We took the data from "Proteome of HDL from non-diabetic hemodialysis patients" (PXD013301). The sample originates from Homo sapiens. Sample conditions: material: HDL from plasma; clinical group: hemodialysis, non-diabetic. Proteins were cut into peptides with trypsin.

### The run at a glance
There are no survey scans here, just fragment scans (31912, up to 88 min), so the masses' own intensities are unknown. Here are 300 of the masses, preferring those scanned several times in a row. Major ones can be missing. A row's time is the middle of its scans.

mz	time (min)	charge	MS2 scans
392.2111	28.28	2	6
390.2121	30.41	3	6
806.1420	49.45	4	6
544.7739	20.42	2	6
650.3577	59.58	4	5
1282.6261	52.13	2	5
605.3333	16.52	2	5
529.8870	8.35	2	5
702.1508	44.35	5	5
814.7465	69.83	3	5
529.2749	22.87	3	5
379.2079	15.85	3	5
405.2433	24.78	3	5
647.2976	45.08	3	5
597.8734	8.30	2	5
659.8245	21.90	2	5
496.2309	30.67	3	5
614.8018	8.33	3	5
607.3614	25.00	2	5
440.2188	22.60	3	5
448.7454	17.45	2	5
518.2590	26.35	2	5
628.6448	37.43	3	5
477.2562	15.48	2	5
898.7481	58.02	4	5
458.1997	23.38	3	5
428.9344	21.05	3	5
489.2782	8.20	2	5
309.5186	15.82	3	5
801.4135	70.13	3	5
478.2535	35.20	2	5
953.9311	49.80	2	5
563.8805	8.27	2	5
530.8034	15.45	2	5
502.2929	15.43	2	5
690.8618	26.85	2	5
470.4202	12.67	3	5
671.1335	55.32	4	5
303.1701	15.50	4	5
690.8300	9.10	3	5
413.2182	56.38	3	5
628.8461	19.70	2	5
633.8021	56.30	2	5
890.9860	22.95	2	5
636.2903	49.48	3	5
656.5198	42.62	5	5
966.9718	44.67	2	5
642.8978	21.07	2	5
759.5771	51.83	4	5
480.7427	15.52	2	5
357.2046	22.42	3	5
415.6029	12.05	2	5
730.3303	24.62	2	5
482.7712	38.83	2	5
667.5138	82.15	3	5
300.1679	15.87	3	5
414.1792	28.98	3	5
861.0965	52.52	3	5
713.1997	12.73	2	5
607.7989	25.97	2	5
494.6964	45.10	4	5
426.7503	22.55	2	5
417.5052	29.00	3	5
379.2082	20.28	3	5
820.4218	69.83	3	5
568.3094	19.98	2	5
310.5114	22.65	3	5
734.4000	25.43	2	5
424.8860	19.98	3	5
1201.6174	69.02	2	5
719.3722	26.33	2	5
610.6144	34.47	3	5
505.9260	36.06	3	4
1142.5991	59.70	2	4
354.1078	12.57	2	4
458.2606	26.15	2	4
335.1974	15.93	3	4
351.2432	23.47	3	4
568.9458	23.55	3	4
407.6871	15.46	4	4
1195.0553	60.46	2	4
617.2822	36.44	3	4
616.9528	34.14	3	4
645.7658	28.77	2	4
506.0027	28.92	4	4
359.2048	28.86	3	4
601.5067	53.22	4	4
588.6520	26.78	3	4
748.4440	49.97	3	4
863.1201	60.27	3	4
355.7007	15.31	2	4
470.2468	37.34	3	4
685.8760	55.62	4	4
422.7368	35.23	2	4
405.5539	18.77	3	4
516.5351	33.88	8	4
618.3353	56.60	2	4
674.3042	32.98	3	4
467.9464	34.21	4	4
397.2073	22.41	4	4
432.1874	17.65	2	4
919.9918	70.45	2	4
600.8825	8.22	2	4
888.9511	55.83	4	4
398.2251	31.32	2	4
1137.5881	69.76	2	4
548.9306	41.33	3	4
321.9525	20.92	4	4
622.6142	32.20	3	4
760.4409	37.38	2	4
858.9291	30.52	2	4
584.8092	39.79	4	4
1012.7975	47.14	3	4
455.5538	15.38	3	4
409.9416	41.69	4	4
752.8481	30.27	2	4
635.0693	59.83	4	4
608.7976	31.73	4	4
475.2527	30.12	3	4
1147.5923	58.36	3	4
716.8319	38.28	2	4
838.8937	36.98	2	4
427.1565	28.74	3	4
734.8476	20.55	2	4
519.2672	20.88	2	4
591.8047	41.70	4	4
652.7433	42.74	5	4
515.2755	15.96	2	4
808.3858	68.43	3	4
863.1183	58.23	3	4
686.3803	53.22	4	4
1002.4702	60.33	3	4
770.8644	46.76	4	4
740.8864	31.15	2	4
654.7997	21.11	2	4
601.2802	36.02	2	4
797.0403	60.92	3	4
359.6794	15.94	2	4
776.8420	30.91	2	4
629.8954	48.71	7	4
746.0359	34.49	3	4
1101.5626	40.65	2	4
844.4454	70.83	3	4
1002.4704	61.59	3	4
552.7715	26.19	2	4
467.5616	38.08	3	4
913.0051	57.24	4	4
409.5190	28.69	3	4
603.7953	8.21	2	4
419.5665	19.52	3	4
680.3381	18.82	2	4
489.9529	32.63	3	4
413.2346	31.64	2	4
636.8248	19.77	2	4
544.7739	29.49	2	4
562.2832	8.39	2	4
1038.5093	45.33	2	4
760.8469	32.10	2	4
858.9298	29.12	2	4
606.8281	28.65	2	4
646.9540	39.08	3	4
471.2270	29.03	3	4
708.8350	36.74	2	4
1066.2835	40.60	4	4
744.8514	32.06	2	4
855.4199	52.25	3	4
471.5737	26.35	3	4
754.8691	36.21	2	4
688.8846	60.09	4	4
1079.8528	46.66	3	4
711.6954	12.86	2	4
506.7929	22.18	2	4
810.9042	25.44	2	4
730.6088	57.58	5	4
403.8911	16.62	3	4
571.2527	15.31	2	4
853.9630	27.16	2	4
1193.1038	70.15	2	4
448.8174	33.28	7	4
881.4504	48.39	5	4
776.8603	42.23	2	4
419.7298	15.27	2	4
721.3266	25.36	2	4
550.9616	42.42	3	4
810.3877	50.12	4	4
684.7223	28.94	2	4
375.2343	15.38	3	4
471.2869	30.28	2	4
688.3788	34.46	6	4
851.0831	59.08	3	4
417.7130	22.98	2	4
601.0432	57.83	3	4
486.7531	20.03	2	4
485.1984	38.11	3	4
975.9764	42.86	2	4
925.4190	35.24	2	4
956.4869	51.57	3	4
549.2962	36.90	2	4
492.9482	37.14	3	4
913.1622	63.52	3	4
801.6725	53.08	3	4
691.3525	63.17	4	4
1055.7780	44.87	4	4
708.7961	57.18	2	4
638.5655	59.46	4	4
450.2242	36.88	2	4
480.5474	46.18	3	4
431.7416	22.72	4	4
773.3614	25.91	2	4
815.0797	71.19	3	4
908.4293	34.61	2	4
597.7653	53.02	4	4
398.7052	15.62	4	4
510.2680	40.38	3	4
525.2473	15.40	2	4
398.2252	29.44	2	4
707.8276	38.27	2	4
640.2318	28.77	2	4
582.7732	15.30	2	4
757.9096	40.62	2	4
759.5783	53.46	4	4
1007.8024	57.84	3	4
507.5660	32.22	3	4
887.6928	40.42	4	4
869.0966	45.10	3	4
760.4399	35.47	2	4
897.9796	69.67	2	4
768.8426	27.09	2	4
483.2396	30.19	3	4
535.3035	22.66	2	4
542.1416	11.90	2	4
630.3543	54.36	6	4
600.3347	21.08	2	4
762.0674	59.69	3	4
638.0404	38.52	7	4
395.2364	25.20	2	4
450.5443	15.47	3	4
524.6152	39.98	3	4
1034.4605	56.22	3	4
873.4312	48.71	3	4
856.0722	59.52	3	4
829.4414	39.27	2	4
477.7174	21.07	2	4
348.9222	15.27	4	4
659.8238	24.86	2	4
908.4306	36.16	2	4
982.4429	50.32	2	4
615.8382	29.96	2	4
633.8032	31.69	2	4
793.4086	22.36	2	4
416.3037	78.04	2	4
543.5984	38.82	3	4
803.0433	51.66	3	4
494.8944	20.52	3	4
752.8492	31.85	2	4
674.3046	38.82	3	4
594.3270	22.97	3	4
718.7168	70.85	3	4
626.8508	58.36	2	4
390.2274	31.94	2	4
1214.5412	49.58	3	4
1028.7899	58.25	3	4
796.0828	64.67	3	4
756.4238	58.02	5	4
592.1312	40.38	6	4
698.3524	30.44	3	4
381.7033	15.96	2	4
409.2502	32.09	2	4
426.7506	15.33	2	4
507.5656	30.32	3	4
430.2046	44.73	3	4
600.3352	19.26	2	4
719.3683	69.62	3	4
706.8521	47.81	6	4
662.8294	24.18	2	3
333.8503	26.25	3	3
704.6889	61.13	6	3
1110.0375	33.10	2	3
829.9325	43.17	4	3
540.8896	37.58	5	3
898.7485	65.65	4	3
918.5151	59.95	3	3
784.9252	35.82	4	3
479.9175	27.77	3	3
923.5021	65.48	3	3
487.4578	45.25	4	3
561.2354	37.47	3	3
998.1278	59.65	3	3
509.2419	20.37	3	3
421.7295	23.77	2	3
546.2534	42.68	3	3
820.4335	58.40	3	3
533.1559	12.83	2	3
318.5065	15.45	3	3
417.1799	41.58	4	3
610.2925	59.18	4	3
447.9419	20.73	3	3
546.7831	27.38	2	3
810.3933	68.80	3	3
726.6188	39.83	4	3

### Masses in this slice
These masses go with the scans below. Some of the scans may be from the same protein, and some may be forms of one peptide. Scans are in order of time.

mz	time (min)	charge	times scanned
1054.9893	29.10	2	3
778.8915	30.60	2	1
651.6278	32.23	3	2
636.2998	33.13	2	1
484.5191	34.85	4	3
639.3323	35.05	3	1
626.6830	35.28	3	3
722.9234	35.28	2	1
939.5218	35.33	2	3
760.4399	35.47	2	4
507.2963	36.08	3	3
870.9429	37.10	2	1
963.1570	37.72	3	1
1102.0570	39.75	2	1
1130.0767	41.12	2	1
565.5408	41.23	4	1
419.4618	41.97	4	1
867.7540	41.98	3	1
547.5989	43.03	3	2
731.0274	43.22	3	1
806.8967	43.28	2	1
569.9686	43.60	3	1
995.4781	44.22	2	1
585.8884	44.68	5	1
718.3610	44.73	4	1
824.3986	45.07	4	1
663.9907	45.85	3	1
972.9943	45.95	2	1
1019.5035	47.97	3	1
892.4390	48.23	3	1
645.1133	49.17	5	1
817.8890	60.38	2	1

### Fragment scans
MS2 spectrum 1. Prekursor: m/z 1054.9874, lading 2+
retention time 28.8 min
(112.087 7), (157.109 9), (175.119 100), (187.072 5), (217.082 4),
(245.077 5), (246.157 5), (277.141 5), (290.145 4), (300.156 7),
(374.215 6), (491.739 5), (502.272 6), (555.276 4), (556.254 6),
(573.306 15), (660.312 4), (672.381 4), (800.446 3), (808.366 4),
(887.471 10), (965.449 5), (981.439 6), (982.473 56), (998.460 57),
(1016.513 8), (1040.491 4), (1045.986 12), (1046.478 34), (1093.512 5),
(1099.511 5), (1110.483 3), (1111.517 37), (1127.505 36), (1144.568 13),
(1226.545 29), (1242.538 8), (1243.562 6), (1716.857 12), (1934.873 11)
Labelled peaks:
175.12	y1 +R
290.15	y2 +D
660.31	y5 +SPW
982.47	y8 +PPQ
491.74	y8++
1111.52	y9 +E
556.25	y9++
1226.55	y10 +D
998.46	b7
1127.51	b8 +E
1934.87	b15
157.11	y1-H2O
555.28	y4-H2O
965.45	y8-NH3
1093.51	y9-H2O
277.14	b2-NH3
981.44	b7-NH3
1110.48	b8-NH3
808.37	b13-H2O++
1099.51	a8
1045.99	prec-H2O++
1046.48	prec-NH3++
217.08	int(DE-CO)
245.08	int(DE)
112.09	immonium R-NH3
Proposed peptide: RHFWQQDEPPQSPWDR
How sure: probable, 90%
Protein: Apolipoprotein A-I (APOA1, P02647)

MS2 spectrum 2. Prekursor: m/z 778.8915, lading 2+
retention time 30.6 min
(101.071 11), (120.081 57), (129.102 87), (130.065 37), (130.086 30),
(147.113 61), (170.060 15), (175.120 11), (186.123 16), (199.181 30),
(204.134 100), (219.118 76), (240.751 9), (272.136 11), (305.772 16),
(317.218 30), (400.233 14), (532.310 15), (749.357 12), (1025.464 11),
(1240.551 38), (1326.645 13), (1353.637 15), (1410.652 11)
Labelled peaks:
147.11	y1 +K
204.13	y2 +G
317.22	y3 +L
532.31	y6 +GSA
272.14	b2 +RD
749.36	b6
1025.46	b8 +FE
1240.55	b11 +GSA
1353.64	b12 +L
1410.65	b13 +G
129.10	y1-H2O
130.09	y1-NH3
186.12	y2-H2O
101.07	immonium Q
120.08	immonium F
Proposed peptide: RDYVSQFEGSALGK
How sure: probable, 90%
Protein: Apolipoprotein A-I (APOA1, P02647)

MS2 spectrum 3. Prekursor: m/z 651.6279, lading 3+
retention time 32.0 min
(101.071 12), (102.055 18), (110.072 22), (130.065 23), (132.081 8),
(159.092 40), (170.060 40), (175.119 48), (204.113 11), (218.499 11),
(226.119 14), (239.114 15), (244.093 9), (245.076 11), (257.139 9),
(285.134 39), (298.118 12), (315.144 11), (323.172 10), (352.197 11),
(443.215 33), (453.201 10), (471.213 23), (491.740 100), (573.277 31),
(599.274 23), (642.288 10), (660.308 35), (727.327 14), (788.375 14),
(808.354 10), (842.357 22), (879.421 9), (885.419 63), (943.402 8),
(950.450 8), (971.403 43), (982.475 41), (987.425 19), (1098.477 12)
Compared with scan 1, this peptide measures about 156.10 Da lighter. The peaks in common include scan 1's y1, y5, y8 and y8++. Shifted by that mass: that scan's b7 to 842.36 (b6 here), b8 to 971.40 (b7 here).
Labelled peaks:
175.12	y1 +R
573.28	y4 +PWD
660.31	y5 +S
788.38	y6 +Q
885.42	y7 +P
443.22	y7++
982.48	y8 +P
491.74	y8++
285.13	b2 +HF
471.21	b3 +W
599.27	b4 +Q
727.33	b5 +Q
842.36	b6 +D
971.40	b7 +E
453.20	b3-H2O
257.14	a2
943.40	a7
226.12	int(PQ)
244.09	int(QD)
245.08	int(DE)
315.14	int(WQ)
323.17	int(PPQ)
101.07	immonium Q
102.06	immonium E
110.07	immonium H
159.09	immonium W
Proposed peptide: HFWQQDEPPQSPWDR
How sure: confident, 99%
Protein: Apolipoprotein A-I (APOA1, P02647)

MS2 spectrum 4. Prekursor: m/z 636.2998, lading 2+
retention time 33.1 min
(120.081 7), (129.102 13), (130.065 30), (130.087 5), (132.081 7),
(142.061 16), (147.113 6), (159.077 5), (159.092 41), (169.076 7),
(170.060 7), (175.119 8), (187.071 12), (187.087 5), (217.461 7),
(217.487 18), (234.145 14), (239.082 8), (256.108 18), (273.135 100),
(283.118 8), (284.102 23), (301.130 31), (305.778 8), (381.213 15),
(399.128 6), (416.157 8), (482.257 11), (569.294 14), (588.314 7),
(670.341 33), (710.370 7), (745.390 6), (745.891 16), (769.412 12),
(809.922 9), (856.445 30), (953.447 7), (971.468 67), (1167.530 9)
Labelled peaks:
147.11	y1 +K
234.15	y2 +S
381.21	y3 +F
482.26	y4 +T
569.29	y5 +S
670.34	y6 +T
769.41	y7 +V
856.45	y8 +S
971.47	y9 +D
301.13	b2 +NW
416.16	b3 +D
129.10	y1-H2O
130.09	y1-NH3
283.12	b2-H2O
284.10	b2-NH3
399.13	b3-NH3
273.14	a2
120.08	immonium F
159.09	immonium W
Proposed peptide: NWDSVTSTFSK
How sure: confident, 99%
Protein: Apolipoprotein A-I (APOA1, P02647)

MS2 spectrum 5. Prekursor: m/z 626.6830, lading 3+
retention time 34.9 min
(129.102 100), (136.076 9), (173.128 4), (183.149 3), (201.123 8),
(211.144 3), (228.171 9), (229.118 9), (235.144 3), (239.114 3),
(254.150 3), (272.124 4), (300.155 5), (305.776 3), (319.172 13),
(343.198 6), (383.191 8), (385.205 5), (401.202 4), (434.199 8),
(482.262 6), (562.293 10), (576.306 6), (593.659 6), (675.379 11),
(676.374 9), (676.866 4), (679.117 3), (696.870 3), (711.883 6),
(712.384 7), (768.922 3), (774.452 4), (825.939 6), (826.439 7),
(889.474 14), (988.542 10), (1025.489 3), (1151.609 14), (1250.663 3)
Labelled peaks:
319.17	y3 +SGR
434.20	y4 +D
562.29	y5 +K
675.38	y6 +L
774.45	y7 +V
889.47	y8 +D
988.54	y9 +V
1151.61	y10 +Y
576.31	y10++
1250.66	y11 +V
711.88	y13++ +AT
825.94	y15++ +DL
593.66	y16+++ +K
228.17	b2 +VK
343.20	b3 +D
211.14	b2-NH3
173.13	int(TV-CO)
201.12	int(TV)
229.12	int(DL)
300.16	int(DLA)
401.20	int(DLAT)
136.08	immonium Y
712.38	y13++ 13C
826.44	y15++ 13C
Proposed peptide: VKDLATVYVDVLKDSGR
How sure: confident, 99%
Protein: Apolipoprotein A-I (APOA1, P02647)

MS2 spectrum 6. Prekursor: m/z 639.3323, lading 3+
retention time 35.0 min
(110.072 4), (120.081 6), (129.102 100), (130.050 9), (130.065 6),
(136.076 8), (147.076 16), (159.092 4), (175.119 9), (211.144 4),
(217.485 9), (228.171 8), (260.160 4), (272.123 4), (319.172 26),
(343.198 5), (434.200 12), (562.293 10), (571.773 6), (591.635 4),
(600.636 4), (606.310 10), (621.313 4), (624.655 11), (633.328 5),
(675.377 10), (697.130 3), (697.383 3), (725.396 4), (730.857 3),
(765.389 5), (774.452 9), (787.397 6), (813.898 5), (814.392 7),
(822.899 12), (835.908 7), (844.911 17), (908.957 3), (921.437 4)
Relative to scan 5, this peptide measures about 37.95 Da heavier. Recurring here: scan 5's b2, b3, y3, y4, y5, y6 and y7. Moved by the same mass, divided by the ion's charge: scan 5's y13++ to 730.86, y15++ to 844.91, y16+++ to 606.31.
Labelled peaks:
175.12	y1 +R
319.17	y3 +SG
434.20	y4 +D
562.29	y5 +K
675.38	y6 +L
774.45	y7 +V
730.86	y13++
787.40	y14++ +L
844.91	y15++ +D
908.96	y16++ +K
606.31	y16+++
228.17	b2 +VK
343.20	b3 +D
571.77	b10++
621.31	b11++ +V
835.91	y15-H2O++
211.14	b2-NH3
633.33	prec-H2O+++
136.08	immonium Y
Proposed peptide: VKDLATVYVDVLKDSGR with a calcium ion in place of two protons (+37.947 Da); the site is not settled
How sure: probable, 90%
Protein: Apolipoprotein A-I (APOA1, P02647)

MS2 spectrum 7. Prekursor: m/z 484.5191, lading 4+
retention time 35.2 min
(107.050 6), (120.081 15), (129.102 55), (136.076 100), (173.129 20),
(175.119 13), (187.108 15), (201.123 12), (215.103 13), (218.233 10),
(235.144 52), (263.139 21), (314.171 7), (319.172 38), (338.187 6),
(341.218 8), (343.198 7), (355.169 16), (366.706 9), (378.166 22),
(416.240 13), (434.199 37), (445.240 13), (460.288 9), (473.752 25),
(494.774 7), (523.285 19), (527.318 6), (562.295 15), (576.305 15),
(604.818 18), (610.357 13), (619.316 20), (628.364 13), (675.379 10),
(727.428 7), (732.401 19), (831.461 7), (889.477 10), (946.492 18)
Labelled peaks: no ion series assigned
Proposed peptide: unidentified

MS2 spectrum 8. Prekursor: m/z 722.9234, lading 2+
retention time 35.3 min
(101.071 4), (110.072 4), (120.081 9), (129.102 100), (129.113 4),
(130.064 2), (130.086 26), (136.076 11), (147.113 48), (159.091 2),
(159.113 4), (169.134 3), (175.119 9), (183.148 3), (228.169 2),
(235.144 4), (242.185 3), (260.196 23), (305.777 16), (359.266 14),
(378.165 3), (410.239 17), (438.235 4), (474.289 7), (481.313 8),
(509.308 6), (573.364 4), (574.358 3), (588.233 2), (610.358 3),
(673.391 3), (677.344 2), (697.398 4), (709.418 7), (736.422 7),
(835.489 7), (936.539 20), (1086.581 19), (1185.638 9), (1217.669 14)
Labelled peaks:
147.11	y1 +K
260.20	y2 +L
359.27	y3 +V
474.29	y4 +D
573.36	y5 +V
736.42	y6 +Y
835.49	y7 +V
936.54	y8 +T
1217.67	y11 +D[-18.0106]LA
673.39	y12++ +K
228.17	b2 +VK
509.31	b5 +D[-18.0106]LA
610.36	b6 +T
709.42	b7 +V
1086.58	b10 +YVD
1185.64	b11 +V
129.10	y1-H2O
130.09	y1-NH3
242.19	y2-H2O
481.31	a5
378.17	int(YVD)
410.24	int(KD[-18.0106]LA)
136.08	immonium Y
Proposed peptide: VKD[-18.0106]LATVYVDVLK
How sure: probable, 85%
Protein: Apolipoprotein A-I (APOA1, P02647)

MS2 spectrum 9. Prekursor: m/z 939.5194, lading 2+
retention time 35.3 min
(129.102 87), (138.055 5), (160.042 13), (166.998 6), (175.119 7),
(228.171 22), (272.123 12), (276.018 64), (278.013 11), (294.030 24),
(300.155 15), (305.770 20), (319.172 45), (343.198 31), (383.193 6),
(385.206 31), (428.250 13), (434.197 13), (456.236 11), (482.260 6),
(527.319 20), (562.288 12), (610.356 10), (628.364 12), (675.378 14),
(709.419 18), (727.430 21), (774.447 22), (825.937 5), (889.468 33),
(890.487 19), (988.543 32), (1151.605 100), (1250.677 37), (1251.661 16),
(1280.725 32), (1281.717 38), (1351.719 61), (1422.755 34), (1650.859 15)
Same neutral mass as scan 5, in a different charge state and at about the same time. Shared peaks include scan 5's y5, y6, y7, y8, y9, y10, y11 and y15++.
Labelled peaks:
175.12	y1 +R
319.17	y3 +SG
434.20	y4 +D
562.29	y5 +K
675.38	y6 +L
774.45	y7 +V
889.47	y8 +D
988.54	y9 +V
1151.61	y10 +Y
1250.68	y11 +V
1351.72	y12 +T
1422.76	y13 +A
1650.86	y15 +DL
825.94	y15++
228.17	b2 +VK
343.20	b3 +D
527.32	b5 +LA
628.36	b6 +T
727.43	b7 +V
890.49	b8 +Y
610.36	b6-H2O
709.42	b7-H2O
300.16	int(DLA)
428.25	int(KDLA)
Proposed peptide: VKDLATVYVDVLKDSGR
How sure: confident, 99%
Protein: Apolipoprotein A-I (APOA1, P02647)

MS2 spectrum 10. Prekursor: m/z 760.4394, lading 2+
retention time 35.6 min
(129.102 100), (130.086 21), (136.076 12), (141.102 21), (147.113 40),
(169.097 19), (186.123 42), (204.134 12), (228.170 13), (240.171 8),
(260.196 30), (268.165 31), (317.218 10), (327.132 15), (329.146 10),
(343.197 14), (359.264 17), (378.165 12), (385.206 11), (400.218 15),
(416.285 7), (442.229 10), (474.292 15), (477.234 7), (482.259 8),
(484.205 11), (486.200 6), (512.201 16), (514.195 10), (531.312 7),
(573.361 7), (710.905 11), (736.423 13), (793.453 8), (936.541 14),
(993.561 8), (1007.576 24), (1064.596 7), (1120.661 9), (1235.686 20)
Compared with scan 8, the neutral mass is about 75.03 Da heavier. Shared peaks include that scan's y1, y2, y3, y4, y5, y6 and y8. Moved by the same mass, divided by the ion's charge: scan 8's y12++ to 710.91.
Labelled peaks:
147.11	y1 +K
260.20	y2 +L
359.26	y3 +V
474.29	y4 +D
573.36	y5 +V
736.42	y6 +Y
936.54	y8 +TV
1007.58	y9 +A
1120.66	y10 +L
1235.69	y11 +D
710.91	y12++ +K[+57.0215]
400.22	b3 +VK[+57.0215]D
343.20	b6++ +LAT
129.10	y1-H2O
130.09	y1-NH3
268.17	b2-NH3
378.17	int(YVD)
477.23	int(VYVD)
136.08	immonium Y
Proposed peptide: VK[+57.0215]DLATVYVDVLK
How sure: possible, 50%
Competing matches: [+57.0215]-VKDLATVYVDVLK - unlikely, 20%
The doubt is over which residue is modified.
Protein: Apolipoprotein A-I (APOA1, P02647), if the peptide is right

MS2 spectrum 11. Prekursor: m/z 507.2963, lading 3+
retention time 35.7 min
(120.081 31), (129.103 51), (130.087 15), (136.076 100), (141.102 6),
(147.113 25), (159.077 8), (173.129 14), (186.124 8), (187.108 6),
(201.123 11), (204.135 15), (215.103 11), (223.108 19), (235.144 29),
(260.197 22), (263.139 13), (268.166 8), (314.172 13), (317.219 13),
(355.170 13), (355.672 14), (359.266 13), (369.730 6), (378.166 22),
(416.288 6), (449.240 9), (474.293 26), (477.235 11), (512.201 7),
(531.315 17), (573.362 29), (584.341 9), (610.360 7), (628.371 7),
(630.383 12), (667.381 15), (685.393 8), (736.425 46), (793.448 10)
Labelled peaks:
147.11	y1 +K
260.20	y2 +L
359.27	y3 +V
474.29	y4 +D
573.36	y5 +V
736.43	y6 +Y
584.34	b5
685.39	b6 +T
130.09	y1-NH3
268.17	b2-NH3
667.38	b6-H2O
129.10	a1
173.13	int(TV-CO)
187.11	int(VD-CO)
201.12	int(TV)
215.10	int(VD)
235.14	int(VY-CO)
263.14	int(VY)
314.17	int(VDV)
378.17	int(YVD)
477.24	int(VYVD)
136.08	immonium Y
Proposed peptide: [+57.0215]-VKDLATVYVDVLK
How sure: possible, 45%
Competing matches: VK[+57.0215]DLATVYVDVLK - unlikely, 25%
The doubt is over which residue is modified.
Protein: Apolipoprotein A-I (APOA1, P02647), if the peptide is right

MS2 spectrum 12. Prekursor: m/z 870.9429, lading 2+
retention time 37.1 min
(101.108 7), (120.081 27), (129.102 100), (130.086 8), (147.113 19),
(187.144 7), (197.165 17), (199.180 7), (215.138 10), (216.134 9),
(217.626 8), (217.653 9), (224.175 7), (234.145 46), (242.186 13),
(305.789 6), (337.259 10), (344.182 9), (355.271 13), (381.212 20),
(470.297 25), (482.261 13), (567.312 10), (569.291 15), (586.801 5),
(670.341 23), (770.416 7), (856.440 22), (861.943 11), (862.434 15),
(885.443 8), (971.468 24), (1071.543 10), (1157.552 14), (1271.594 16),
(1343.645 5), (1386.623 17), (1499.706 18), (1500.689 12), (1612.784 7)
Compared with scan 4, this peptide measures about 469.29 Da heavier. Shared peaks include that scan's y1, y2, y3, y4, y5, y6, y8 and y9. Moved by the same mass: that scan's b2 to 770.42 (b6 here), b3 to 885.44 (b7 here).
Labelled peaks:
147.11	y1 +K
234.15	y2 +S
381.21	y3 +F
482.26	y4 +T
569.29	y5 +S
670.34	y6 +T
856.44	y8 +SV
971.47	y9 +D
1157.55	y10 +W
1271.59	y11 +N
1386.62	y12 +D
1499.71	y13 +L
1612.78	y14 +L
242.19	b2 +KL
355.27	b3 +L
470.30	b4 +D
770.42	b6 +NW
885.44	b7 +D
1071.54	b9 +SV
586.80	b10++ +T
129.10	y1-H2O
130.09	y1-NH3
216.13	y2-H2O
224.18	b2-H2O
337.26	b3-H2O
567.31	b5-NH3
1343.65	b12-NH3
101.11	a1
861.94	prec-H2O++
862.43	prec-NH3++
120.08	immonium F
Proposed peptide: KLLDNWDSVTSTFSK
How sure: confident, 99%
Protein: Apolipoprotein A-I (APOA1, P02647)

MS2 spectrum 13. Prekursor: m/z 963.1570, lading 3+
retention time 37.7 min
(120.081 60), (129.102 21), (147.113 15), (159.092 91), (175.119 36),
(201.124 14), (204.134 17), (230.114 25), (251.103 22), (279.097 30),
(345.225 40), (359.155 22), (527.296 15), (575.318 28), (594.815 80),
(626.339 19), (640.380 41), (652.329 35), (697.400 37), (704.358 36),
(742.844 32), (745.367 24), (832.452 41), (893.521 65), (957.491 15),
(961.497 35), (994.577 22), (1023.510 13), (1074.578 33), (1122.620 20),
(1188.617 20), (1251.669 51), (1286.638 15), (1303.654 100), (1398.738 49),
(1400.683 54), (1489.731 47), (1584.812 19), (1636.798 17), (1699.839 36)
Labelled peaks:
175.12	y1 +R
345.23	y3 +GL
575.32	y5 +TE
704.36	y6 +E
832.45	y7 +K
961.50	y8 +E
1074.58	y9 +L
1188.62	y10 +N
594.82	y10++
1303.65	y11 +D
652.33	y11++
1489.73	y12 +W
745.37	y12++
1636.80	y13 +F
527.30	b4
640.38	b5 +L
697.40	b6 +G
893.52	b8 +PV
994.58	b9 +T
1122.62	b10 +Q
1251.67	b11 +E
626.34	b11++
1398.74	b12 +F
1584.81	b13 +W
1699.84	b14 +D
957.49	prec-NH3+++
201.12	int(VT)
230.11	int(TQ)
359.16	int(TQE)
120.08	immonium F
159.09	immonium W
Proposed peptide: LREQLGPVTQEFWDNLEKETEGLR
How sure: confident, 99%
Protein: Apolipoprotein A-I (APOA1, P02647)

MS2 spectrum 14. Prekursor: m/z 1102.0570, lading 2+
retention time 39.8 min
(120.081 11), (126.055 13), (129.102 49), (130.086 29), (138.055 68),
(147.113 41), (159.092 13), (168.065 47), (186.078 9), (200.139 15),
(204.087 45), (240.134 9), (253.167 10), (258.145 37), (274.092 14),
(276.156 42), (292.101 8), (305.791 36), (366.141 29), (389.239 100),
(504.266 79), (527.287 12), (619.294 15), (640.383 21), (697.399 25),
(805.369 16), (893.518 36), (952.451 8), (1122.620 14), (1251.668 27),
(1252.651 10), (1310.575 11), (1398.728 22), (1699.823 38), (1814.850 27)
Relative to scan 13, the neutral mass is about 684.35 Da lighter. The peaks in common include scan 13's b4, b5, b6, b8, b10, b11, b12 and b14. Moved by the same mass: scan 13's y10 to 504.27 (y4 here), y11 to 619.29 (y5 here), y12 to 805.37 (y6 here), y13 to 952.45 (y7 here).
Labelled peaks:
147.11	y1 +K
276.16	y2 +E
389.24	y3 +L
504.27	y4 +N[+0.9840]
619.29	y5 +D
805.37	y6 +W
952.45	y7 +F
1310.58	y10 +TQE
527.29	b4
640.38	b5 +L
697.40	b6 +G
893.52	b8 +PV
1122.62	b10 +TQ
1251.67	b11 +E
1398.73	b12 +F
1699.82	b14 +WD
1814.85	b15 +N[+0.9840]
129.10	y1-H2O
130.09	y1-NH3
258.15	y2-H2O
253.17	b2-NH3
120.08	immonium F
159.09	immonium W
Proposed peptide: LREQLGPVTQEFWDN[+0.9840]LEK
How sure: confident, 99%
Protein: Apolipoprotein A-I (APOA1, P02647)

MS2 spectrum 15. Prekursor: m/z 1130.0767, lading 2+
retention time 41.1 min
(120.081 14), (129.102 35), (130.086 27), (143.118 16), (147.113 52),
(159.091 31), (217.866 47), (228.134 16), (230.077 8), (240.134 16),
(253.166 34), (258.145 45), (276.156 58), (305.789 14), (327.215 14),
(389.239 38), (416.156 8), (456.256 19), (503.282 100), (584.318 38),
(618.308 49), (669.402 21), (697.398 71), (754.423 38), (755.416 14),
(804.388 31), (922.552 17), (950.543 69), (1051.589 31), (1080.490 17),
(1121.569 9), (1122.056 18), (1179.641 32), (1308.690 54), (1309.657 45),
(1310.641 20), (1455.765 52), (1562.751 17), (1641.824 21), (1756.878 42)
Relative to scan 14, the neutral mass is about 56.04 Da heavier. Recurring here: that scan's y1, y2 and y3.
Labelled peaks:
147.11	y1 +K
276.16	y2 +E
389.24	y3 +L
503.28	y4 +N
618.31	y5 +D
804.39	y6 +W
1080.49	y8 +EF
1562.75	y13
327.22	b2 +[+57.0215]-LR
456.26	b3 +E
584.32	b4 +Q
697.40	b5 +L
754.42	b6 +G
950.54	b8 +PV
1051.59	b9 +T
1179.64	b10 +Q
1308.69	b11 +E
1455.77	b12 +F
1641.82	b13 +W
1756.88	b14 +D
129.10	y1-H2O
130.09	y1-NH3
258.15	y2-H2O
143.12	a1
669.40	a5
922.55	a8
1121.57	prec-NH3++
228.13	int(NL)
230.08	int(DN)
416.16	int(WDN)
120.08	immonium F
159.09	immonium W
Proposed peptide: [+57.0215]-LREQLGPVTQEFWDNLEK
How sure: possible, 55%
Competing matches: LRE[+57.0215]QLGPVTQEFWDNLEK - unlikely, 15%
The doubt is over which residue is modified.
Protein: Apolipoprotein A-I (APOA1, P02647), if the peptide is right

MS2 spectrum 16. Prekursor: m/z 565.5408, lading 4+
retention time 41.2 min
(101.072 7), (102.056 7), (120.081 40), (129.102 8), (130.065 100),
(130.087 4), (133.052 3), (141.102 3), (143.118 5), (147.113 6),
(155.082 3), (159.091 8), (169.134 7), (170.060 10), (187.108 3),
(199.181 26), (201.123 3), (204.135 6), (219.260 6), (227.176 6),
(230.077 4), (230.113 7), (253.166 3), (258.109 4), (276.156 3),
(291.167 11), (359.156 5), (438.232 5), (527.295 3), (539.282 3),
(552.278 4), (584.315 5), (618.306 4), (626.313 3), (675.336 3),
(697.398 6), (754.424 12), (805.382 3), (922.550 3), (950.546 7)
Labelled peaks:
147.11	y1 +K
276.16	y2 +E
618.31	y5 +DNL
584.32	b4
697.40	b5 +L
754.42	b6 +G
950.55	b8 +PV
129.10	y1-H2O
130.09	y1-NH3
143.12	a1
922.55	a8
359.16	int(TQE)
527.30	int(REQL)
101.07	immonium Q
102.06	immonium E
120.08	immonium F
159.09	immonium W
Proposed peptide: [+57.0215]-LREQLGPVTQEFWDNLEK
How sure: unlikely, 20%
Competing matches: LRE[+57.0215]QLGPVTQEFWDNLEK - unlikely, 15%
The doubt is over which residue is modified.
Protein: Apolipoprotein A-I (APOA1, P02647), if the peptide is right

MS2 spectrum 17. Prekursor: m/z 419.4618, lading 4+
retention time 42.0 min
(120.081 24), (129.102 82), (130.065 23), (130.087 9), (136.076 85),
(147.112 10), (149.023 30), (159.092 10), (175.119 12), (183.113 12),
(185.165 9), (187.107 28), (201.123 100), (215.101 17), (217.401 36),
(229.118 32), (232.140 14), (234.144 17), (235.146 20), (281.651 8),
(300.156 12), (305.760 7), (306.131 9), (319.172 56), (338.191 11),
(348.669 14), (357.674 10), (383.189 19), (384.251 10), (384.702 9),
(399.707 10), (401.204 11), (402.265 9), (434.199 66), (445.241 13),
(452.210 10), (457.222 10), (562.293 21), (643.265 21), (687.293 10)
Relative to scan 9, this peptide measures about 203.21 Da lighter. Recurring here: that scan's y1, y3, y4 and y5.
Labelled peaks:
175.12	y1 +R
232.14	y2 +G
319.17	y3 +S
434.20	y4 +D
562.29	y5 +K
281.65	y5++
338.19	y6++ +L
457.22	y8++ +D[+23.9581]V
229.12	b2 +DL
300.16	b3 +A
401.20	b4 +T
383.19	b4-H2O
201.12	a2
136.08	immonium Y
Proposed peptide: DLATVYVDVLKDSGR with an aluminium ion in place of three protons (+23.958 Da) (unlocalised)
How sure: probable, 90%
Protein: Apolipoprotein A-I (APOA1, P02647)

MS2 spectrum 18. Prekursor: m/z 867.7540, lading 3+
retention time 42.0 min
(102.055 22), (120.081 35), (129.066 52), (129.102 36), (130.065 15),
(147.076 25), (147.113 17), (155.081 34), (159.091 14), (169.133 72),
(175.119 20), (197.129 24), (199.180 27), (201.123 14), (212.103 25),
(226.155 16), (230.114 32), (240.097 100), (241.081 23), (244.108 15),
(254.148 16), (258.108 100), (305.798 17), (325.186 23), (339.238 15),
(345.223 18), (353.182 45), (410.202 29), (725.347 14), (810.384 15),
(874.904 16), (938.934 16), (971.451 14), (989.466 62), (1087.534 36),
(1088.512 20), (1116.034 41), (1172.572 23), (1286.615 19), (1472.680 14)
Labelled peaks:
175.12	y1 +R
345.22	y3 +GL
1286.62	y11
1472.68	y12 +W
810.38	y13++ +F
874.90	y14++ +E
938.93	y15++ +Q
989.47	y16++ +T
1087.53	y18++ +PV
1116.03	y19++ +G
1172.57	y20++ +L
258.11	b2 +EQ
240.10	b2-H2O
241.08	b2-NH3
353.18	b3-H2O
410.20	b4-H2O
102.06	a1
230.11	a2
155.08	int(GP)
169.13	int(PV-CO)
197.13	int(PV)
201.12	int(VT)
254.15	int(GPV)
120.08	immonium F
159.09	immonium W
Proposed peptide: EQLGPVTQEFWDN[-17.0265]LEKETEGLR
How sure: likely, 65%
Protein: Apolipoprotein A-I (APOA1, P02647), if the peptide is right

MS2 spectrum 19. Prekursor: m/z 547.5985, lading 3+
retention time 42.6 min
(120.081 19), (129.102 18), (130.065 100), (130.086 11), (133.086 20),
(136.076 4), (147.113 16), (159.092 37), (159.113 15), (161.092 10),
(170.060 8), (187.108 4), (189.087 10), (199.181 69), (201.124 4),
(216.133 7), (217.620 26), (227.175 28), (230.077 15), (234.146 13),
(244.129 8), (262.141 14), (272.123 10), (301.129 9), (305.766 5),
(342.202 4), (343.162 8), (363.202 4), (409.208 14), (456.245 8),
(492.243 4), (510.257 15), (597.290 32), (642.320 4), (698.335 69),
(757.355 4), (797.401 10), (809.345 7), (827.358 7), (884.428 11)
Labelled peaks:
147.11	y1 +K
262.14	y2 +S[+27.9949]
409.21	y3 +F
510.26	y4 +T
597.29	y5 +S
698.34	y6 +T
797.40	y7 +V
884.43	y8 +S
227.18	b2 +LL
342.20	b3 +D
456.25	b4 +N
642.32	b5 +W
757.36	b6 +D
129.10	y1-H2O
130.09	y1-NH3
244.13	y2-H2O
492.24	y4-H2O
827.36	b7-NH3
199.18	a2
159.11	int(SV-CO)
161.09	int(TS-CO)
187.11	int(SV)
189.09	int(TS)
201.12	int(VT)
230.08	int(DN)
301.13	int(NW)
343.16	int(LDN)
120.08	immonium F
159.09	immonium W
Proposed peptide: LLDNWDSVTSTFS[+27.9949]K
How sure: probable, 85%
Competing matches: LLDNWDSVTST[+27.9949]FSK - unlikely, 5%
The doubt is over which residue is modified.
Protein: Apolipoprotein A-I (APOA1, P02647)

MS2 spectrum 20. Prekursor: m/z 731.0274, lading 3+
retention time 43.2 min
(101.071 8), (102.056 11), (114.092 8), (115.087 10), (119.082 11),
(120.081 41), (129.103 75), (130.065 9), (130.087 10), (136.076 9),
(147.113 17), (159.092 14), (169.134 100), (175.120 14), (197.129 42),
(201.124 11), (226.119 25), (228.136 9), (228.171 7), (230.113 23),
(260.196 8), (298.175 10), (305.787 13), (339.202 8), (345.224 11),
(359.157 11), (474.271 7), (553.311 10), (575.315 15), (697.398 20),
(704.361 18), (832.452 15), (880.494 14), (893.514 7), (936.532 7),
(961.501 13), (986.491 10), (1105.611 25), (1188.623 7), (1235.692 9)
Compared with scan 13, this peptide measures about 696.39 Da lighter. Shared peaks include that scan's y1, y3, y5, y6, y7, y8 and y10. Shifted by that mass: that scan's b8 to 197.13 (b2 here).
Labelled peaks:
175.12	y1 +R
345.22	y3 +GL
474.27	y4 +E
575.32	y5 +T
704.36	y6 +E
832.45	y7 +K
961.50	y8 +E
1188.62	y10 +NL
197.13	b2 +PV
298.18	b3 +T
169.13	a2
201.12	int(VT)
228.14	int(NL)
230.11	int(TQ)
359.16	int(TQE)
101.07	immonium Q
102.06	immonium E
120.08	immonium F
159.09	immonium W
Proposed peptide: PVTQEFWDNLEKETEGLR
How sure: confident, 99%
Protein: Apolipoprotein A-I (APOA1, P02647)

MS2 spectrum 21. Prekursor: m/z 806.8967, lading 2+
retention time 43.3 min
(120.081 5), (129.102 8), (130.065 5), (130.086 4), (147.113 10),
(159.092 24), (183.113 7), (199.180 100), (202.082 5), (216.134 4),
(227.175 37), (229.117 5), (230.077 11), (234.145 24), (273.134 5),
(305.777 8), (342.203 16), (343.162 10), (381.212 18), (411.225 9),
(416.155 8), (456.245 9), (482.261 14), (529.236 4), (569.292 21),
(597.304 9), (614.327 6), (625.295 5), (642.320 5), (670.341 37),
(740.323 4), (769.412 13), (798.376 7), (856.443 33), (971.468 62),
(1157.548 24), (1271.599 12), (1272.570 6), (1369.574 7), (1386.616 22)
Relative to scan 19, this peptide measures about 27.99 Da lighter. The peaks in common include scan 19's b2, b3, b4, b5 and y1. Shifted by that mass: that scan's y2 to 234.15, y3 to 381.21, y4 to 482.26, y5 to 569.29, y6 to 670.34.
Labelled peaks:
147.11	y1 +K
234.15	y2 +S
381.21	y3 +F
482.26	y4 +T
569.29	y5 +S
670.34	y6 +T
769.41	y7 +V
856.44	y8 +S
971.47	y9 +D
1157.55	y10 +W
1271.60	y11 +N
1386.62	y12 +D
227.18	b2 +LL
342.20	b3 +D
456.25	b4 +N
642.32	b5 +W
129.10	y1-H2O
130.09	y1-NH3
216.13	y2-H2O
625.30	b5-NH3
740.32	b6-NH3
199.18	a2
614.33	a5
798.38	prec-NH3++
202.08	int(DN-CO)
229.12	int(LD)
230.08	int(DN)
343.16	int(LDN)
416.16	int(DNW)
120.08	immonium F
159.09	immonium W
Proposed peptide: LLDNWDSVTSTFSK
How sure: confident, 99%
Protein: Apolipoprotein A-I (APOA1, P02647)

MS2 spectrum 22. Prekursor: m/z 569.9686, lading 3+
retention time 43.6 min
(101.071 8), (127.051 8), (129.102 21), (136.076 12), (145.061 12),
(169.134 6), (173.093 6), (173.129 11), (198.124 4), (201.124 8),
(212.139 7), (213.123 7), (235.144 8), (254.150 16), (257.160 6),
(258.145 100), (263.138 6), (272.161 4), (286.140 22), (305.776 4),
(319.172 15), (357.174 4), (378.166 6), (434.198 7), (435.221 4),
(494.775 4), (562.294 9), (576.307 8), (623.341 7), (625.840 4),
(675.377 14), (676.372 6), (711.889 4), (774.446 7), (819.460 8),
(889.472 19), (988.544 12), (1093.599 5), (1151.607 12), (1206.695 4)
Against scan 17, the neutral mass is about 33.07 Da heavier. The peaks in common include that scan's y3, y4 and y5.
Labelled peaks:
319.17	y3 +SGR
434.20	y4 +D
562.29	y5 +K
675.38	y6 +L
774.45	y7 +V
889.47	y8 +D
988.54	y9 +V
494.78	y9++
1151.61	y10 +Y
576.31	y10++
625.84	y11++ +V
711.89	y13++ +AT
286.14	b2 +[+57.0215]-DL
357.17	b3 +A
145.06	a1
258.15	a2
173.09	int(AT)
173.13	int(TV-CO)
201.12	int(TV)
235.14	int(VY-CO)
254.15	int(ATV-H2O)
263.14	int(VY)
272.16	int(ATV)
378.17	int(YVD)
435.22	int(ATVY)
136.08	immonium Y
Proposed peptide: [+57.0215]-DLATVYVDVLKDSGR
How sure: possible, 50%
Competing matches: D[+57.0215]LATVYVDVLKDSGR - unlikely, 20%
The doubt is over which residue is modified.
Protein: Apolipoprotein A-I (APOA1, P02647), if the peptide is right

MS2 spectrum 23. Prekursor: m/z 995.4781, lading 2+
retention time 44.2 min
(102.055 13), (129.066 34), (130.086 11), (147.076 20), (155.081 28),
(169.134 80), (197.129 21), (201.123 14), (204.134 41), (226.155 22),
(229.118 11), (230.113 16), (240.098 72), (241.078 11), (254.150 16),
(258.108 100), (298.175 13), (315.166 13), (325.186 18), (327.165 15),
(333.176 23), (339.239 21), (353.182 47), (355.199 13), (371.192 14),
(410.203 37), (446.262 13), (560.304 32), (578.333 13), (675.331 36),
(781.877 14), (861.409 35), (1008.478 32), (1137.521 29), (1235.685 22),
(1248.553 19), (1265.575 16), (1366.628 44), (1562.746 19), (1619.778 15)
Labelled peaks:
333.18	y2 +E[+57.0215]K
446.26	y3 +L
560.30	y4 +N
675.33	y5 +D
861.41	y6 +W
1008.48	y7 +F
1137.52	y8 +E
1265.58	y9 +Q
1366.63	y10 +T
1562.75	y12 +PV
781.88	y12++
1619.78	y13 +G
258.11	b2 +EQ
371.19	b3 +L
130.09	y1-NH3
315.17	y2-H2O
1248.55	y9-NH3
240.10	b2-H2O
353.18	b3-H2O
410.20	b4-H2O
102.06	a1
230.11	a2
155.08	int(GP)
169.13	int(PV-CO)
197.13	int(PV)
201.12	int(VT)
254.15	int(GPV)
298.18	int(PVT)
355.20	int(GPVT)
Proposed peptide: EQLGPVTQEFWDNLE[+57.0215]K
How sure: possible, 55%
Competing matches: EQLGPVTQEFWDNLEK[+57.0215] - unlikely, 20%
The doubt is over which residue is modified.
Protein: Apolipoprotein A-I (APOA1, P02647), if the peptide is right

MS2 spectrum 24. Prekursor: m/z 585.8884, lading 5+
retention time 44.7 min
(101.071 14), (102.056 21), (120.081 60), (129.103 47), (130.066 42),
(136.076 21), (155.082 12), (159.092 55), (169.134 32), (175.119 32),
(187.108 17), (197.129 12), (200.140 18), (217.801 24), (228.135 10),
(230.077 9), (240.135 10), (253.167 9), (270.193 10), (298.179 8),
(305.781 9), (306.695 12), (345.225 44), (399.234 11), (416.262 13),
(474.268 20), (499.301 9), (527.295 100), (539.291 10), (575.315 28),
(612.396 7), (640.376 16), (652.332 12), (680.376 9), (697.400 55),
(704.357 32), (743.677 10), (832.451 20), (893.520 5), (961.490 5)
Compared with scan 13, the neutral mass is about 37.96 Da heavier. Recurring here: scan 13's b8, y1, y3, y5, y6, y7, y8 and y11++.
Labelled peaks:
175.12	y1 +R
345.23	y3 +GL
474.27	y4 +E
575.32	y5 +T
704.36	y6 +E
832.45	y7 +K
961.49	y8 +E
652.33	y11++ +DNL
743.68	y18+++
270.19	b2 +LR
399.23	b3 +E
527.30	b4 +Q
640.38	b5 +L
697.40	b6 +G
893.52	b8 +PV
253.17	b2-NH3
680.38	b6-NH3
499.30	a4
155.08	int(GP)
169.13	int(PV-CO)
197.13	int(PV)
200.14	int(NL-CO)
228.14	int(NL)
230.08	int(DN)
298.18	int(PVT)
101.07	immonium Q
102.06	immonium E
120.08	immonium F
159.09	immonium W
Proposed peptide: LREQLGPVTQEFWDNLEKETEGLR with a potassium ion in place of a proton (+37.956 Da) (unlocalised)
How sure: probable, 90%
Protein: Apolipoprotein A-I (APOA1, P02647)

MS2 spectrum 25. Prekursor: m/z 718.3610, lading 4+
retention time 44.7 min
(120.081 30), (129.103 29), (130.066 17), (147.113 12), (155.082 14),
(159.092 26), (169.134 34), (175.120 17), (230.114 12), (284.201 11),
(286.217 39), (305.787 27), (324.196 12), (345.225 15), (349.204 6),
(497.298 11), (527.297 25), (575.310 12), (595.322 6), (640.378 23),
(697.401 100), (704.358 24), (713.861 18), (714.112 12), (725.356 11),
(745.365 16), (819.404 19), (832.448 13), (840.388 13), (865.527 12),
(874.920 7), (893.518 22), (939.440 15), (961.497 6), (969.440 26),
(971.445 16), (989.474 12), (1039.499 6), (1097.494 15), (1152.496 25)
Labelled peaks:
175.12	y1 +R
345.23	y3 +GL
575.31	y5 +TE
704.36	y6 +E
832.45	y7 +K
961.50	y8 +E
874.92	y14++
989.47	y16++ +TQ
725.36	y18+++ +PV
527.30	b4
640.38	b5 +L
697.40	b6 +G
349.20	b6++
893.52	b8 +PV
865.53	a8
713.86	prec-H2O++++
714.11	prec-NH3++++
155.08	int(GP)
230.11	int(TQ)
120.08	immonium F
159.09	immonium W
Proposed peptide: LREQLGPVTQEFWDN[-17.0265]LEKETEGLR
How sure: unlikely, 25%
Competing matches: LREQLGPVTQ[-17.0265]EFWDNLEKETEGLR - unlikely, 10%
The doubt is over which residue is modified.
Protein: Apolipoprotein A-I (APOA1, P02647), if the peptide is right

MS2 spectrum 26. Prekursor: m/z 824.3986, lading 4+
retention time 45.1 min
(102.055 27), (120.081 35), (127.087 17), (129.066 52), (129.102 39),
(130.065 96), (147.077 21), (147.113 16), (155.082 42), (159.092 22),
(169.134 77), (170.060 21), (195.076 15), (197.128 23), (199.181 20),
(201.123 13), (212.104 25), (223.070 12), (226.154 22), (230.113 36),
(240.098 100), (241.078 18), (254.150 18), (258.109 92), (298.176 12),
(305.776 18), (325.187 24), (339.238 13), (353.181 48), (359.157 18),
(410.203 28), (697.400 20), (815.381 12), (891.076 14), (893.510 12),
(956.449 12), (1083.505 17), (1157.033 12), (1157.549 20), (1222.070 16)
Labelled peaks:
147.11	y1 +K
1083.51	y17++
1157.03	y18++ +F
891.08	y21+++ +TQE
956.45	y23+++ +PV
258.11	b2 +EQ
129.10	y1-H2O
240.10	b2-H2O
241.08	b2-NH3
353.18	b3-H2O
410.20	b4-H2O
102.06	a1
230.11	a2
127.09	int(GP-CO)
155.08	int(GP)
169.13	int(PV-CO)
197.13	int(PV)
201.12	int(VT)
254.15	int(GPV)
298.18	int(PVT)
359.16	int(TQE)
120.08	immonium F
159.09	immonium W
Proposed peptide: EQLGPVTQEFWDNLEK[+57.0215]ETEGLRQEM[+15.9949]SK
How sure: unlikely, 10%
Competing matches: EQLGPVTQEFWDNLEKETEGLRQE[+57.0215]M[+15.9949]SK - unlikely, 5%; EQLGPVTQEFWDNLEKETE[+57.0215]GLRQEM[+15.9949]SK - unlikely, 5%; EQLGPVTQEFWDNLEKE[+57.0215]TEGLRQEM[+15.9949]SK - unlikely, 5%
The doubt is over which residue is modified.
Protein: Apolipoprotein A-I (APOA1, P02647), if the peptide is right

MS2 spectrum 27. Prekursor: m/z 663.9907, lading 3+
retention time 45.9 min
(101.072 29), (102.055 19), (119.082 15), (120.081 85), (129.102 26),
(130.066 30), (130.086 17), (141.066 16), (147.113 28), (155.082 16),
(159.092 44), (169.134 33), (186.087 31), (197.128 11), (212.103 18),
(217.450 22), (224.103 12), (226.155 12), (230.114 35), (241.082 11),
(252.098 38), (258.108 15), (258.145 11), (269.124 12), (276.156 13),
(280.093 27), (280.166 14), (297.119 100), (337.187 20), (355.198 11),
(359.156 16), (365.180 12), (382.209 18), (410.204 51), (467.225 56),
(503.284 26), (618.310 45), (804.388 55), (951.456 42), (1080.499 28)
Labelled peaks: no ion series assigned
Proposed peptide: no reliable match

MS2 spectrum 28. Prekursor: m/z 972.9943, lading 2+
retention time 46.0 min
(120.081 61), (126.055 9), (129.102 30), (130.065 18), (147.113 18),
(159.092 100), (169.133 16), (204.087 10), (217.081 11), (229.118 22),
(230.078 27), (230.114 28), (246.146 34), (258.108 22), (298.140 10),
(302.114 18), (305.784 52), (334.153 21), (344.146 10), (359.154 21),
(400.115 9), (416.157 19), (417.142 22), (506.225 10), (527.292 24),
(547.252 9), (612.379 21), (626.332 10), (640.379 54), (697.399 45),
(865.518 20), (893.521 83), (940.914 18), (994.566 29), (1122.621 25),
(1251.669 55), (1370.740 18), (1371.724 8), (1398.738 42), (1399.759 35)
Relative to scan 13, the neutral mass is about 942.48 Da lighter. Shared peaks include that scan's b5, b6, b8, b9, b10, b11, b11++ and b12. Moved by the same mass: that scan's y10 to 246.15 (y2 here), y12 to 547.25 (y4 here).
Labelled peaks:
246.15	y2 +NL
547.25	y4 +WD
527.29	b4
640.38	b5 +L
697.40	b6 +G
893.52	b8 +PV
994.57	b9 +T
1122.62	b10 +Q
1251.67	b11 +E
626.33	b11++
1398.74	b12 +F
229.12	y2-NH3
344.15	y3-NH3
612.38	a5
1370.74	a12
230.08	int(DN)
230.11	int(TQ)
258.11	int(EQ)
302.11	int(WD)
334.15	int(FW)
359.15	int(TQE)
416.16	int(WDN)
506.23	int(TQEF)
120.08	immonium F
159.09	immonium W
Proposed peptide: LREQLGPVTQEFWDNL
How sure: confident, 99%
Protein: Apolipoprotein A-I (APOA1, P02647)

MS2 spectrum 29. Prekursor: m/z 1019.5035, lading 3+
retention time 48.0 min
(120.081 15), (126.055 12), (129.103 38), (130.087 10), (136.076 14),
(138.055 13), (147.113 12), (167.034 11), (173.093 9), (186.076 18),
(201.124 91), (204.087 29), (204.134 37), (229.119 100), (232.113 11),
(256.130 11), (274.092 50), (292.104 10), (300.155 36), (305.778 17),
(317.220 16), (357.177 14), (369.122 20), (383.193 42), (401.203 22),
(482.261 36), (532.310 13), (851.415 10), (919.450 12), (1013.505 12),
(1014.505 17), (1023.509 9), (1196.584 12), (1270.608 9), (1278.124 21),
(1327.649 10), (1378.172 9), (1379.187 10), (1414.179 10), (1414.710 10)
Labelled peaks:
147.11	y1 +K
204.13	y2 +G
317.22	y3 +L
532.31	y6 +GSA
1023.51	y10
1379.19	y25++
229.12	b2 +DL
300.16	b3 +A
401.20	b4 +T
129.10	y1-H2O
130.09	y1-NH3
919.45	y9-NH3
1270.61	y23-NH3++
383.19	b4-H2O
482.26	b5-H2O
201.12	a2
1013.51	prec-H2O+++
173.09	int(AT)
120.08	immonium F
136.08	immonium Y
Proposed peptide: DLATVYVDVLKDSGRDYVSQFEGSALGK and an aluminium ion in place of three protons (+23.958 Da), position not fixed by the fragments
How sure: possible, 40%
Protein: Apolipoprotein A-I (APOA1, P02647), if the peptide is right

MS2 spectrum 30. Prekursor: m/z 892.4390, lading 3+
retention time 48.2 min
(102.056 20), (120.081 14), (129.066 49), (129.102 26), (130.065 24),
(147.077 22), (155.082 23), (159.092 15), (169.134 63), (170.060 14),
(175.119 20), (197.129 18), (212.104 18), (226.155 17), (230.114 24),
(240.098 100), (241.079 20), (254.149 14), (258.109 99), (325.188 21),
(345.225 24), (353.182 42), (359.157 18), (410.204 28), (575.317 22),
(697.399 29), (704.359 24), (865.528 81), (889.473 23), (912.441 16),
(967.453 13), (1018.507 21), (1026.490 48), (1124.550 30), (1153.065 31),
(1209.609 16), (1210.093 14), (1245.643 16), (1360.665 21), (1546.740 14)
Against scan 13, the neutral mass is about 212.15 Da lighter. The peaks in common include that scan's y1, y3, y5 and y6.
Labelled peaks:
175.12	y1 +R
345.23	y3 +GL
575.32	y5 +TE
704.36	y6 +E
889.47	y7 +K[+57.0215]
1018.51	y8 +E
1245.64	y10 +NL
1360.67	y11 +D
1546.74	y12 +W
1026.49	y16++
1124.55	y18++ +PV
1153.07	y19++ +G
1209.61	y20++ +L
258.11	b2 +EQ
967.45	y15-NH3++
240.10	b2-H2O
241.08	b2-NH3
353.18	b3-H2O
410.20	b4-H2O
102.06	a1
230.11	a2
155.08	int(GP)
169.13	int(PV-CO)
197.13	int(PV)
254.15	int(GPV)
359.16	int(TQE)
120.08	immonium F
159.09	immonium W
Proposed peptide: EQLGPVTQEFWDNLEK[+57.0215]ETEGLR
How sure: probable, 85%
Protein: Apolipoprotein A-I (APOA1, P02647)

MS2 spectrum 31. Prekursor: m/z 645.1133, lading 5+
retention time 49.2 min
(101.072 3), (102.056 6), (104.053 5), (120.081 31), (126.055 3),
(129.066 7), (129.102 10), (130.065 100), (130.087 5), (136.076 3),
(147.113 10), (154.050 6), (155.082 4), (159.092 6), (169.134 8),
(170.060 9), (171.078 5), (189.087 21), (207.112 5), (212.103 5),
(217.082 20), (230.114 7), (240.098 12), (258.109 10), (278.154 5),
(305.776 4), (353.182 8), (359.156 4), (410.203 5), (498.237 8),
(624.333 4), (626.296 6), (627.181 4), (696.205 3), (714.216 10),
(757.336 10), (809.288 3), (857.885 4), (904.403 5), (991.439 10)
Labelled peaks:
147.11	y1 +K
258.11	b2 +EQ
624.33	b6
129.10	y1-H2O
130.09	y1-NH3
240.10	b2-H2O
353.18	b3-H2O
410.20	b4-H2O
102.06	a1
230.11	a2
359.16	int(TQE)
101.07	immonium Q
104.05	immonium M
120.08	immonium F
159.09	immonium W
Proposed peptide: EQLGPVTQEFWDNLEKETEGLRQEMSK
How sure: possible, 60%
Protein: Apolipoprotein A-I (APOA1, P02647), if the peptide is right

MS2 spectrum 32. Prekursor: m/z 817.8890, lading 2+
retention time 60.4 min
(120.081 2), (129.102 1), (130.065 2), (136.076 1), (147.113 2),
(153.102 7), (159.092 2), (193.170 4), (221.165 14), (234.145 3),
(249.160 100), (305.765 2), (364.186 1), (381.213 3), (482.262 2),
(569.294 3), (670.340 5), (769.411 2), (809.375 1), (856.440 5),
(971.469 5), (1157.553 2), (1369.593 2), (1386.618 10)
Labelled peaks: no ion series assigned
Proposed peptide: no peptide assigned

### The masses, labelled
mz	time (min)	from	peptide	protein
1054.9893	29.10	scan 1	RHFWQQDEPPQSPWDR	APOA1
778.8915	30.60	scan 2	RDYVSQFEGSALGK	APOA1
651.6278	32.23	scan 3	HFWQQDEPPQSPWDR	APOA1
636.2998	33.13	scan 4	NWDSVTSTFSK	APOA1
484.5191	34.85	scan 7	unknown	-
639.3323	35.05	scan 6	VKDLATVYVDVLKDSGR with a calcium ion in place of two protons (+37.947 Da); the site is not settled	APOA1
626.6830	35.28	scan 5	VKDLATVYVDVLKDSGR	APOA1
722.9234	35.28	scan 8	VKD[-18.0106]LATVYVDVLK	APOA1
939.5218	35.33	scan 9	VKDLATVYVDVLKDSGR	APOA1
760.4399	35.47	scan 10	VK[+57.0215]DLATVYVDVLK (uncertain)	APOA1, if the peptide is right
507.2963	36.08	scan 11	[+57.0215]-VKDLATVYVDVLK (only a guess)	APOA1, if the peptide is right
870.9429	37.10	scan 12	KLLDNWDSVTSTFSK	APOA1
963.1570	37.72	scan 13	LREQLGPVTQEFWDNLEKETEGLR	APOA1
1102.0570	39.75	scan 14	LREQLGPVTQEFWDN[+0.9840]LEK	APOA1
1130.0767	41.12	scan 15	[+57.0215]-LREQLGPVTQEFWDNLEK (uncertain)	APOA1, if the peptide is right
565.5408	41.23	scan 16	[+57.0215]-LREQLGPVTQEFWDNLEK (only a guess)	APOA1, if the peptide is right
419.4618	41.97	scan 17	DLATVYVDVLKDSGR with an aluminium ion in place of three protons (+23.958 Da); the site is not settled	APOA1
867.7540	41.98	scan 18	EQLGPVTQEFWDN[-17.0265]LEKETEGLR (uncertain)	APOA1, if the peptide is right
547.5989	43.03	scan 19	LLDNWDSVTSTFS[+27.9949]K (site uncertain)	APOA1
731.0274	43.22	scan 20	PVTQEFWDNLEKETEGLR	APOA1
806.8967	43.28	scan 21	LLDNWDSVTSTFSK	APOA1
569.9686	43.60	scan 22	[+57.0215]-DLATVYVDVLKDSGR (uncertain)	APOA1, if the peptide is right
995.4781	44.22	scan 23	EQLGPVTQEFWDNLE[+57.0215]K (uncertain)	APOA1, if the peptide is right
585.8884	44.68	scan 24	LREQLGPVTQEFWDNLEKETEGLR and a potassium ion in place of a proton (+37.956 Da), position not fixed by the fragments	APOA1
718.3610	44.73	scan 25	LREQLGPVTQEFWDN[-17.0265]LEKETEGLR (only a guess)	APOA1, if the peptide is right
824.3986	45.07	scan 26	EQLGPVTQEFWDNLEK[+57.0215]ETEGLRQEM[+15.9949]SK (only a guess)	APOA1, if the peptide is right
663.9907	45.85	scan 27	unknown	-
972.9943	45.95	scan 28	LREQLGPVTQEFWDNL	APOA1
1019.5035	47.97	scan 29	DLATVYVDVLKDSGRDYVSQFEGSALGK and an aluminium ion in place of three protons (+23.958 Da), position not fixed by the fragments (only a guess)	APOA1, if the peptide is right
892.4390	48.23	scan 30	EQLGPVTQEFWDNLEK[+57.0215]ETEGLR	APOA1
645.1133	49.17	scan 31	EQLGPVTQEFWDNLEKETEGLRQEMSK (uncertain)	APOA1, if the peptide is right
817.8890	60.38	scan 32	unknown	-

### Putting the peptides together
- Scans 1, 2, 3, 4, 5, 6, 8, 9, 12, 13, 14, 17, 19, 20, 21, 24, 28 and 30: 14 peptides of Apolipoprotein A-I (APOA1, P02647). These scans cover residues 19-64 and 69-107 of its 267 residues. Scans 10, 11, 15, 16, 18, 22, 23, 25, 26, 29 and 31 may belong here too.